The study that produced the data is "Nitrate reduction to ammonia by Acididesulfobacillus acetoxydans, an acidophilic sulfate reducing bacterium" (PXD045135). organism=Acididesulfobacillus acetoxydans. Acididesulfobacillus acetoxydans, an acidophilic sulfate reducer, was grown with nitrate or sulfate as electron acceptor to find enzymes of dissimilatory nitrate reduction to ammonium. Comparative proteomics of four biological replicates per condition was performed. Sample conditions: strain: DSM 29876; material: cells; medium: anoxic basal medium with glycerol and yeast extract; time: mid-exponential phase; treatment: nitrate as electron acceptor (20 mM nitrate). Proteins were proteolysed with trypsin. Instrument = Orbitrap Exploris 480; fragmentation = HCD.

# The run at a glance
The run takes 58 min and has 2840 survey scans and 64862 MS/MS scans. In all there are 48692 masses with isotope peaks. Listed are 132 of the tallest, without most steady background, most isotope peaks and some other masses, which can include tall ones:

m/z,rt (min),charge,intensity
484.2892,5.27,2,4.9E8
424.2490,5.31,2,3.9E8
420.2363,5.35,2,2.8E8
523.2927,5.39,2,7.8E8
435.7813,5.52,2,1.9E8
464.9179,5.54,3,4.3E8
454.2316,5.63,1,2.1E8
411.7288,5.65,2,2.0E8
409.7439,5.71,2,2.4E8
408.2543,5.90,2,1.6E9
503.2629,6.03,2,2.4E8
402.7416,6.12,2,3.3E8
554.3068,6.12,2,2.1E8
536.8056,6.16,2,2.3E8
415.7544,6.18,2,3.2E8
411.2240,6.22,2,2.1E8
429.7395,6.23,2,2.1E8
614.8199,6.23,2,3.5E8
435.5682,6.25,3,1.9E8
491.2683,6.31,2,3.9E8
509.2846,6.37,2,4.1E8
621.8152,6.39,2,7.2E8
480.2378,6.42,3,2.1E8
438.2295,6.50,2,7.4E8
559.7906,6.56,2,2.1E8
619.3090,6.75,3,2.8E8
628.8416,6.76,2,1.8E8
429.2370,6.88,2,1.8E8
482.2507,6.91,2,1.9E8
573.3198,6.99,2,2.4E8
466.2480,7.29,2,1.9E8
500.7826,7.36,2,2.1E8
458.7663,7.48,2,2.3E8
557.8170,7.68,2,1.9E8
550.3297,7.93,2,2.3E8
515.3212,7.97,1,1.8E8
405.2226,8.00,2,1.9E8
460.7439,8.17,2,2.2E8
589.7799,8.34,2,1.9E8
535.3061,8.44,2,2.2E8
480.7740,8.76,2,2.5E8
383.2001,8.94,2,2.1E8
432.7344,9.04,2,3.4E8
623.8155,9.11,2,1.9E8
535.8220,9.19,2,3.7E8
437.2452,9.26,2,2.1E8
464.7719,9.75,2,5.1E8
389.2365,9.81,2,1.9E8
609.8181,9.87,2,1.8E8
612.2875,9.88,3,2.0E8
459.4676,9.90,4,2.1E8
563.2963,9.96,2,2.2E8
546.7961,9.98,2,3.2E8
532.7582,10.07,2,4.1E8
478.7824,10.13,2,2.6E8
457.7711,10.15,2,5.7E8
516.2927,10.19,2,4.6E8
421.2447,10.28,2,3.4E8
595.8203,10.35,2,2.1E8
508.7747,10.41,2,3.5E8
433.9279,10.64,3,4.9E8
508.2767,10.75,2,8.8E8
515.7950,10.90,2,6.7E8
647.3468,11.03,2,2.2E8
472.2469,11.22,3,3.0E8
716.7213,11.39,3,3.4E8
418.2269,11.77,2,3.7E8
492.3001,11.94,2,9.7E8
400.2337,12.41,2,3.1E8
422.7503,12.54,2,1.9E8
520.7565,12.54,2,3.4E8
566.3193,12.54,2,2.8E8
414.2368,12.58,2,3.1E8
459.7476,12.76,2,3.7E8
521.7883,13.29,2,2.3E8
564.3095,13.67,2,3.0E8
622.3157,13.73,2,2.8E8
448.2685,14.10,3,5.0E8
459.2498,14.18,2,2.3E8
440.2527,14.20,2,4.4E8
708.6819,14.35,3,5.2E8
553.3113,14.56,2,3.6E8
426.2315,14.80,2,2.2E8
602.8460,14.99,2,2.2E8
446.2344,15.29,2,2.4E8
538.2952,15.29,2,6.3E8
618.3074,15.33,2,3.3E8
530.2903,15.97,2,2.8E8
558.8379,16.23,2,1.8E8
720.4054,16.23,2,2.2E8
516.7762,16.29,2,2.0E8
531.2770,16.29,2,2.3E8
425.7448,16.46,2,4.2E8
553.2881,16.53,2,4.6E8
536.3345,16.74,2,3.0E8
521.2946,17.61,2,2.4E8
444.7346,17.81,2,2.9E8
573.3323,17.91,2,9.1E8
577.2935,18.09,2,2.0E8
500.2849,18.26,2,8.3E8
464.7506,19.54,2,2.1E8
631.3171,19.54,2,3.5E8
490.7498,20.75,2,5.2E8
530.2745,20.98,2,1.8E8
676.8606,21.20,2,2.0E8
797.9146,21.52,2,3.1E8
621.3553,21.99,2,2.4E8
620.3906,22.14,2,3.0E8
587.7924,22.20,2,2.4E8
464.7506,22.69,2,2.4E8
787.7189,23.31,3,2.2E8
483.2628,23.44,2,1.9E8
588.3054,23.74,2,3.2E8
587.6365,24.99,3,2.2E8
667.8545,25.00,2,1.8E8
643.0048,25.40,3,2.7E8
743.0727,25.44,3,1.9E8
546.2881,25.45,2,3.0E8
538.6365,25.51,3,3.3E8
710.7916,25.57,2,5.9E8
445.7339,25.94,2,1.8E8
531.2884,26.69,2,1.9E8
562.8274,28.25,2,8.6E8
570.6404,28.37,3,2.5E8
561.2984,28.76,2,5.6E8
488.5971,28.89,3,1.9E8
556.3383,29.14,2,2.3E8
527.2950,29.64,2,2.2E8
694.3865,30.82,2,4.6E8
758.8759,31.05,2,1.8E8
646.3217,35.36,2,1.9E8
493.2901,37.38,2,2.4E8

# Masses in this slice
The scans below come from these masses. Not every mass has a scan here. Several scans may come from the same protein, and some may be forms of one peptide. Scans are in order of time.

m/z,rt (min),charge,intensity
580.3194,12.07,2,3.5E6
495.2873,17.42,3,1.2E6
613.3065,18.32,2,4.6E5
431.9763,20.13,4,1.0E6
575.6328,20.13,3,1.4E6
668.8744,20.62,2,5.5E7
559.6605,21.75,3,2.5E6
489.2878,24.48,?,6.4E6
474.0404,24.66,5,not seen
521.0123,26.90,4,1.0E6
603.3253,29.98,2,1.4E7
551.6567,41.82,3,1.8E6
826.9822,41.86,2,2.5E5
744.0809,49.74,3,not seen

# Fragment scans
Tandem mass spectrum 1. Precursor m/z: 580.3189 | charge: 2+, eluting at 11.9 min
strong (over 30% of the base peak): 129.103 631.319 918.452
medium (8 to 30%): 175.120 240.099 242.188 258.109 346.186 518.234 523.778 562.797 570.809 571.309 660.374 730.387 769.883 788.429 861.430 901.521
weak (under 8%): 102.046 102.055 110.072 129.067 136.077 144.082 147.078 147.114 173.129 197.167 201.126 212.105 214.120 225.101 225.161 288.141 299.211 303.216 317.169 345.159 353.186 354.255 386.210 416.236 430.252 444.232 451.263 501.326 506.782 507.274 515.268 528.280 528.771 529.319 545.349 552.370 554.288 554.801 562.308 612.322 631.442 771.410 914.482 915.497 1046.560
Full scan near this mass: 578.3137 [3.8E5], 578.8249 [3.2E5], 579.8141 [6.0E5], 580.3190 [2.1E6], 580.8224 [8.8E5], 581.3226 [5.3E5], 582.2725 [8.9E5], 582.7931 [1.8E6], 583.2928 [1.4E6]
Peptide call: LKGMVLGDNGR
ID confidence: secure, 99%
Other contenders: none
From: Uncharacterized protein (DEACI_1824, A0A8S0WXV8)
Labelled peaks: 175.120 = y1, 346.186 = y3, 518.234 = y5, 631.319 = y6, 730.387 = y7, 861.430 = y8, 918.452 = y9, 523.778 = y10++, 242.188 = b2, 299.211 = b3, 430.252 = b4, 529.319 = b5, 515.268 = y10-NH3++, 225.161 = b2-NH3, 501.326 = a5, 571.309 = precursor-H2O++, 288.141 = GMV internal, 416.236 = KGMV internal

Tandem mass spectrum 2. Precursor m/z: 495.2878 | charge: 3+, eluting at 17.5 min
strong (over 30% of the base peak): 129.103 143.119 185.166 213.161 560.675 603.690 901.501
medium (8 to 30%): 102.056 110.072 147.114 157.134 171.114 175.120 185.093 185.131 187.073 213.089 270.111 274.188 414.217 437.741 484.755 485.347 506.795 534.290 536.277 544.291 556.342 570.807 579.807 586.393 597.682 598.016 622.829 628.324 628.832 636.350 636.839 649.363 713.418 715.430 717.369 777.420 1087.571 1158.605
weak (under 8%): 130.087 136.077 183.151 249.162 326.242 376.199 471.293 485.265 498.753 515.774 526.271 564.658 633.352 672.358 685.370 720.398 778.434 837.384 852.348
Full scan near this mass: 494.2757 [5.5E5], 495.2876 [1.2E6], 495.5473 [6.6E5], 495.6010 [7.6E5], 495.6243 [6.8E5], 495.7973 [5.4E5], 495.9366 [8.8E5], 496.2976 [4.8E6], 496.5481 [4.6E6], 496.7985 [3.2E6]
Peptide call: LVLAGEGEETPKLK
ID confidence: secure, 99%
Other contenders: none
From: Glycosyl transferase group 1 (DEACI_0253, A0A8S0XUQ0)
Labelled peaks: 147.114 = y1, 485.347 = y4, 586.393 = y5, 715.430 = y6, 901.501 = y8, 515.774 = y9++, 1087.571 = y10, 544.291 = y10++, 1158.605 = y11, 579.807 = y11++, 636.350 = y12++, 213.161 = b2, 326.242 = b3, 129.103 = y1-H2O, 130.087 = y1-NH3, 570.807 = y11-H2O++, 185.166 = a2, 102.056 = Imm-E

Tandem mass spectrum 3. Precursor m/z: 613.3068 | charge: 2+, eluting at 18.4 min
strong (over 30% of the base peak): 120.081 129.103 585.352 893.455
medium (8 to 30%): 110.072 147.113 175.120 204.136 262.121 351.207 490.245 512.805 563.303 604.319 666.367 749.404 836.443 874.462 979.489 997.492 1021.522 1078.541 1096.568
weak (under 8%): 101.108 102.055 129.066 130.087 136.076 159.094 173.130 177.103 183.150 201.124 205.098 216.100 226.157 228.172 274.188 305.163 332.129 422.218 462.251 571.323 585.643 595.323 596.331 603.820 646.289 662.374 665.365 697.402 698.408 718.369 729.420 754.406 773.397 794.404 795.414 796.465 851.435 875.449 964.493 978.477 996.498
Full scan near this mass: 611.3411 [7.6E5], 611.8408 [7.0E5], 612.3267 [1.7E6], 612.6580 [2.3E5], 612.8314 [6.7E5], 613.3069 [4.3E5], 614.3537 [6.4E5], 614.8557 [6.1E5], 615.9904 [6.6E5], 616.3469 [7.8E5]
Peptide call: FGGAGSSVTGMVR
ID confidence: secure, 99%
Other contenders: none
From: Glycosyl transferases group 1 protein (DEACI_0553, A0A8S0WWJ7)
Labelled peaks: 175.120 = y1, 274.188 = y2, 462.251 = y4, 563.303 = y5, 662.374 = y6, 749.404 = y7, 836.443 = y8, 893.455 = y9, 964.493 = y10, 1021.522 = y11, 1078.541 = y12, 205.098 = b2, 262.121 = b3, 875.449 = y9-H2O, 177.103 = a2, 216.100 = AGS internal, 120.081 = Imm-F

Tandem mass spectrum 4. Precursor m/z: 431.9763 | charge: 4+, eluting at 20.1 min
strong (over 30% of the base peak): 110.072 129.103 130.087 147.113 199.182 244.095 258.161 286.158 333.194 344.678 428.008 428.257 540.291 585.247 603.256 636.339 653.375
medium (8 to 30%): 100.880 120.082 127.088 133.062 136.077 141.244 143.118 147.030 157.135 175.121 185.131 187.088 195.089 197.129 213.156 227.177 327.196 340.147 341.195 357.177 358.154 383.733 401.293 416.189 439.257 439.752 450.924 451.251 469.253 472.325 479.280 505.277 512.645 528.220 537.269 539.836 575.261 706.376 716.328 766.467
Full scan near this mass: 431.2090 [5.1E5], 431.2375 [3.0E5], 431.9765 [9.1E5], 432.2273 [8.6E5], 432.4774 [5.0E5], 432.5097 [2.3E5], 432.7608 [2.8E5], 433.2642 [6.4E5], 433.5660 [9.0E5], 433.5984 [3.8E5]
Peptide call: GYHSTGLDQILAQGHK
ID confidence: secure, 99%
Other contenders: none
From: Cytochrome-c3 hydrogenase, gamma subunit (DEACI_2508, A0A8S0WPS0)
Labelled peaks: 147.113 = y1, 341.195 = y3, 469.253 = y4, 540.291 = y5, 653.375 = y6, 327.196 = y6++, 766.467 = y7, 383.733 = y7++, 505.277 = y9++, 358.154 = b3, 603.256 = b6, 416.189 = b8++, 129.103 = y1-H2O, 130.087 = y1-NH3, 439.257 = y8-NH3++, 340.147 = b3-H2O, 528.220 = b5-H2O, 585.247 = b6-H2O, 575.261 = a6, 157.135 = LA-CO internal, 185.131 = LA internal, 195.089 = GH internal, 199.182 = IL-CO internal, 227.177 = IL internal, 244.095 = DQ internal, 357.177 = LDQ internal, 110.072 = Imm-H, 136.077 = Imm-Y

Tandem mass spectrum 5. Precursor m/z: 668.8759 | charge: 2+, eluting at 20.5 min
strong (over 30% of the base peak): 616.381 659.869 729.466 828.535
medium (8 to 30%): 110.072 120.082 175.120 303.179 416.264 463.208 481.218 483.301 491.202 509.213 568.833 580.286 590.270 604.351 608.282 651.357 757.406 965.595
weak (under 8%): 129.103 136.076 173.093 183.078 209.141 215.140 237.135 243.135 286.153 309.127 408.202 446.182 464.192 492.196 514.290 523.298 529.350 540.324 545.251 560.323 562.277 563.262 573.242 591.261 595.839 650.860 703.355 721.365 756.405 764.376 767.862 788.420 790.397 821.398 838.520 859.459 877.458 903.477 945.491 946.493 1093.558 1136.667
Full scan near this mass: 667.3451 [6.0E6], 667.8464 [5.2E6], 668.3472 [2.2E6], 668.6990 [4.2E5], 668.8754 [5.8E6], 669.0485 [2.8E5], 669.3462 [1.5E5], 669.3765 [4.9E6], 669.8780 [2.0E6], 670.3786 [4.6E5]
Peptide call: EAGNHVISILGAR
ID confidence: secure, 99%
Other contenders: none
From: Cytochrome-c3 hydrogenase, gamma subunit (DEACI_2508, A0A8S0WPS0)
Labelled peaks: 175.120 = y1, 303.179 = y3, 416.264 = y4, 529.350 = y5, 616.381 = y6, 729.466 = y7, 828.535 = y8, 965.595 = y9, 483.301 = y9++, 540.324 = y10++, 1136.667 = y11, 568.833 = y11++, 604.351 = y12++, 509.213 = b5, 608.282 = b6, 721.365 = b7, 286.153 = y3-NH3, 560.323 = y11-NH3++, 595.839 = y12-NH3++, 183.078 = b2-H2O, 491.202 = b5-H2O, 590.270 = b6-H2O, 591.261 = b6-NH3, 703.355 = b7-H2O, 903.477 = b9-H2O, 173.093 = a2, 481.218 = a5, 580.286 = a6, 659.869 = precursor-H2O++, 209.141 = HV-CO internal, 237.135 = HV internal, 408.202 = GNHV internal, 110.072 = Imm-H

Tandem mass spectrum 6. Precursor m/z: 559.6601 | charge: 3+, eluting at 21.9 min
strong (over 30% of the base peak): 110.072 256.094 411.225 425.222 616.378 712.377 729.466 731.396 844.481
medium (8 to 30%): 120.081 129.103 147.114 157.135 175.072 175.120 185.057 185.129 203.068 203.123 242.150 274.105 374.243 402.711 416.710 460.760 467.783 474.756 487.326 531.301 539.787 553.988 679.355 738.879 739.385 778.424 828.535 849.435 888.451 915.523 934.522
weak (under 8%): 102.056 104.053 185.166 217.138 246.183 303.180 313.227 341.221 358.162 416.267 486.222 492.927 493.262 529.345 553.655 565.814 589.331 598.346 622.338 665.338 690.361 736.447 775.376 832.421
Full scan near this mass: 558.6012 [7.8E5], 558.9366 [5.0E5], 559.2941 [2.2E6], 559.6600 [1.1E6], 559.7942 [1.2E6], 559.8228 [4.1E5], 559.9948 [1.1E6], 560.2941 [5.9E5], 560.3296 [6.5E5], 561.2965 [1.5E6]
Relative to scan 5, the neutral mass is about 340.22 Da heavier. Recurring here: that scan's y1, y3, y4, y5, y6, y7 and y8. Moved by the same mass: scan 5's b5 to 849.435 (b8 here).
Peptide call: ALREAGNHVISILGAR
ID confidence: secure, 99%
Other contenders: none
From: Cytochrome-c3 hydrogenase, gamma subunit (DEACI_2508, A0A8S0WPS0)
Labelled peaks: 175.120 = y1, 303.180 = y3, 416.267 = y4, 529.345 = y5, 616.378 = y6, 729.466 = y7, 828.535 = y8, 185.129 = b2, 712.377 = b7, 849.435 = b8, 425.222 = b8++, 474.756 = b9++, 531.301 = b10++, 416.710 = b8-NH3++, 565.814 = b11-H2O++, 157.135 = a2, 553.655 = precursor-H2O+++, 553.988 = precursor-NH3+++, 242.150 = LGA internal, 102.056 = Imm-E, 110.072 = Imm-H
Another precursor seems to contribute: DSALDEIQVK (2+, m/z 559.29): 147.114 = y1, 203.068 = b2, 246.183 = y2, 274.105 = b3, 374.243 = y3, 487.326 = y4, 731.396 = y6, 844.481 = y7, 915.523 = y8

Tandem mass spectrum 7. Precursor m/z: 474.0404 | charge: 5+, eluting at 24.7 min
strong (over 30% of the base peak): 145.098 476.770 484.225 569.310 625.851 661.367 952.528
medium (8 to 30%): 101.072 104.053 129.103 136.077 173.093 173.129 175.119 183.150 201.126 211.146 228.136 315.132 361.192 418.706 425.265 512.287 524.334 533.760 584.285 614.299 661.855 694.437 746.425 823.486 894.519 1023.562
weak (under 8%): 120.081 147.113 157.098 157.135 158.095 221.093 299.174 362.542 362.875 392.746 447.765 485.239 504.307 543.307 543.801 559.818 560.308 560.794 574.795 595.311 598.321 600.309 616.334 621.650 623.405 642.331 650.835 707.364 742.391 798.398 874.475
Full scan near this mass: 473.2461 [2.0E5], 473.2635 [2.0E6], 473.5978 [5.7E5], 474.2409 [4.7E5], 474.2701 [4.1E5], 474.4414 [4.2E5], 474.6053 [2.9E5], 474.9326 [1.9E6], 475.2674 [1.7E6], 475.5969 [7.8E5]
Peptide call: MDEKSERIPLTVMDFNRER
ID confidence: probable, 90%
Other contenders: none
From: Cytochrome-c3 hydrogenase, gamma subunit (DEACI_2508, A0A8S0WPS0)
Labelled peaks: 175.119 = y1, 361.192 = y5++, 418.706 = y6++, 484.225 = y7++, 533.760 = y8++, 584.285 = y9++, 707.364 = y17+++, 600.309 = b10++, 650.835 = b11++, 158.095 = y1-NH3, 104.053 = Imm-M, 120.081 = Imm-F
Another precursor seems to contribute: VGEQIAEAVVLHR (3+, m/z 474.27): 157.098 = b2, 425.265 = y3, 524.334 = y4, 598.321 = b6, 623.405 = y5, 694.437 = y6, 798.398 = b8, 823.486 = y7, 894.519 = y8

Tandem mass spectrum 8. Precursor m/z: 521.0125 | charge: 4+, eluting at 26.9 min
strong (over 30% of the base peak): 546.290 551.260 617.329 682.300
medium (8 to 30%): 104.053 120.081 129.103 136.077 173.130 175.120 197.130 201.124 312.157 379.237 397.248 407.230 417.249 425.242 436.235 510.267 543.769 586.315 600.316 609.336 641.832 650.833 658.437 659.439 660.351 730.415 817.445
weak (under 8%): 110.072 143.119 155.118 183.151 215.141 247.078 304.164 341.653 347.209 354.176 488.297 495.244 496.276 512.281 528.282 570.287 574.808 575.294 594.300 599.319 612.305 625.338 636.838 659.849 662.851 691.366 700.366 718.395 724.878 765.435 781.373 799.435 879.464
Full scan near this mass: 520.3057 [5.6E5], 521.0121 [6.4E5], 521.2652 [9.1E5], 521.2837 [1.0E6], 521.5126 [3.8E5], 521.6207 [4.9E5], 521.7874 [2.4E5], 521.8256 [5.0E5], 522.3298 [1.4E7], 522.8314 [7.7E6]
Against scan 7, the neutral mass is about 285.14 Da lighter. Recurring here: that scan's b10++, b11++ and y1. Moved by the same mass, divided by the ion's charge: scan 7's y7++ to 341.653 (y5++ here).
Peptide call: MDEKSERIPLTVMDFNR
ID confidence: secure, 99%
Other contenders: none
From: Cytochrome-c3 hydrogenase, gamma subunit (DEACI_2508, A0A8S0WPS0)
Labelled peaks: 175.120 = y1, 436.235 = y3, 551.260 = y4, 682.300 = y5, 341.653 = y5++, 781.373 = y6, 247.078 = b2, 495.244 = b8++, 543.769 = b9++, 600.316 = b10++, 650.833 = b11++, 700.366 = b12++, 641.832 = b11-H2O++, 691.366 = b12-H2O++, 104.053 = Imm-M, 120.081 = Imm-F
Another precursor seems to contribute: AGDNVLINGVVYTAR (3+, m/z 521.29): 510.267 = y4, 570.287 = b6, 609.336 = y5, 765.435 = y7

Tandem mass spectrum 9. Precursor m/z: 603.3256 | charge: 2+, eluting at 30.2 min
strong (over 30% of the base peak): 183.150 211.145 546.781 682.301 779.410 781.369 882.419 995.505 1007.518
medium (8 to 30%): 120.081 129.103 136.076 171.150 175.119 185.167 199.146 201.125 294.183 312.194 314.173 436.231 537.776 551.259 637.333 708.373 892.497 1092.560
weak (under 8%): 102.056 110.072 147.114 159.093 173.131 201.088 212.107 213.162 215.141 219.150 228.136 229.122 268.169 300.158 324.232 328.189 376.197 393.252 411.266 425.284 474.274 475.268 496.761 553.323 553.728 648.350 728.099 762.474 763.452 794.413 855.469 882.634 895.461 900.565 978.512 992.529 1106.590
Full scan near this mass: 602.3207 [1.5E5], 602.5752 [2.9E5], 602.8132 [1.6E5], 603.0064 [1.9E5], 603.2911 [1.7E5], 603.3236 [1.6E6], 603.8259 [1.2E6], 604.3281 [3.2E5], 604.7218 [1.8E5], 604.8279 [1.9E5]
Compared with scan 8, the neutral mass is about 875.38 Da lighter. Recurring here: that scan's y1, y3, y4, y5 and y6.
Peptide call: IPLTVMDFNR
ID confidence: secure, 99%
Other contenders: none
From: Cytochrome-c3 hydrogenase, gamma subunit (DEACI_2508, A0A8S0WPS0)
Labelled peaks: 175.119 = y1, 436.231 = y3, 551.259 = y4, 682.301 = y5, 781.369 = y6, 882.419 = y7, 995.505 = y8, 1092.560 = y9, 546.781 = y9++, 211.145 = b2, 324.232 = b3, 537.776 = y9-H2O++, 183.150 = a2, 173.131 = TV-CO internal, 201.125 = TV internal, 215.141 = LT internal, 294.183 = PLT-H2O internal, 312.194 = PLT internal, 120.081 = Imm-F
Another precursor seems to contribute: VVDLAAYVAER (2+, m/z 603.33): 199.146 = b2, 314.173 = b3, 637.333 = y5, 708.373 = y6, 779.410 = y7, 892.497 = y8, 1007.518 = y9, 1106.590 = y10

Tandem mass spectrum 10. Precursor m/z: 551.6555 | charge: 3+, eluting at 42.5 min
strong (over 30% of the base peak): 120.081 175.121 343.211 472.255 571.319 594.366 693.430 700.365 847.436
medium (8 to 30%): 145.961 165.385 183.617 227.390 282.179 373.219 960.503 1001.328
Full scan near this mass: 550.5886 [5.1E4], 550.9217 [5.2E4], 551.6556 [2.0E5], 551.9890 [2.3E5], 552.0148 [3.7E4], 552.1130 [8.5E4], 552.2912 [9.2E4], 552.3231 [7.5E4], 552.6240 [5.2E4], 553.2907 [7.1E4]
Peptide call: QLAPAIVLFEVEAPR
ID confidence: secure, 99%
Other contenders: none
From: Cytochrome-c3 hydrogenase, gamma subunit (DEACI_2508, A0A8S0WPS0)
Labelled peaks: 175.121 = y1, 343.211 = y3, 472.255 = y4, 571.319 = y5, 700.365 = y6, 847.436 = y7, 594.366 = b6, 693.430 = b7, 120.081 = Imm-F

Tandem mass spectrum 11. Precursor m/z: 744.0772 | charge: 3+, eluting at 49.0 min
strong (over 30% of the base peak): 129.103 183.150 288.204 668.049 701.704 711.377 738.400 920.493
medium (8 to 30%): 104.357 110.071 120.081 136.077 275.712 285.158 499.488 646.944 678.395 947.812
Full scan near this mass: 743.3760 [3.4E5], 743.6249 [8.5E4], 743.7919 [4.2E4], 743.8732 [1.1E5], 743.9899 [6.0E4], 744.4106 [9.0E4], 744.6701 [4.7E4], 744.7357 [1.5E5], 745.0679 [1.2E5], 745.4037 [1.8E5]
Peptide call: none found

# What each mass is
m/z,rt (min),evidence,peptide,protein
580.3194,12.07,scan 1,LKGMVLGDNGR,Uncharacterized protein (A0A8S0WXV8)
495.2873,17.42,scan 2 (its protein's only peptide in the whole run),LVLAGEGEETPKLK,Glycosyl transferase group 1 (A0A8S0XUQ0) (rests on one peptide)
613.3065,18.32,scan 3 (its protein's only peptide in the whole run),FGGAGSSVTGMVR,Glycosyl transferases group 1 protein (A0A8S0WWJ7) (rests on one peptide)
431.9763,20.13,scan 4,GYHSTGLDQILAQGHK,"Cytochrome-c3 hydrogenase, gamma subunit (A0A8S0WPS0)"
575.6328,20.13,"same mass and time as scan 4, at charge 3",GYHSTGLDQILAQGHK,"Cytochrome-c3 hydrogenase, gamma subunit (A0A8S0WPS0)"
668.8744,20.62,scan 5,EAGNHVISILGAR,"Cytochrome-c3 hydrogenase, gamma subunit (A0A8S0WPS0)"
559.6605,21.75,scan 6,ALREAGNHVISILGAR,"Cytochrome-c3 hydrogenase, gamma subunit (A0A8S0WPS0)"
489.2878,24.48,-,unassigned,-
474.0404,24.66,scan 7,MDEKSERIPLTVMDFNRER,"Cytochrome-c3 hydrogenase, gamma subunit (A0A8S0WPS0)"
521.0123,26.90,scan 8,MDEKSERIPLTVMDFNR,"Cytochrome-c3 hydrogenase, gamma subunit (A0A8S0WPS0)"
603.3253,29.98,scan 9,IPLTVMDFNR,"Cytochrome-c3 hydrogenase, gamma subunit (A0A8S0WPS0)"
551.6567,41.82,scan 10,QLAPAIVLFEVEAPR,"Cytochrome-c3 hydrogenase, gamma subunit (A0A8S0WPS0)"
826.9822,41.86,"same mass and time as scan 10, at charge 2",QLAPAIVLFEVEAPR,"Cytochrome-c3 hydrogenase, gamma subunit (A0A8S0WPS0)"
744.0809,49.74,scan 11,unassigned,-

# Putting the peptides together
- Scans 4, 5, 6, 7, 8, 9 and 10: 7 peptides of Cytochrome-c3 hydrogenase, gamma subunit (DEACI_2508, A0A8S0WPS0). These scans cover residues 11-25, 40-58, 121-136 and 167-182 of its 281 residues.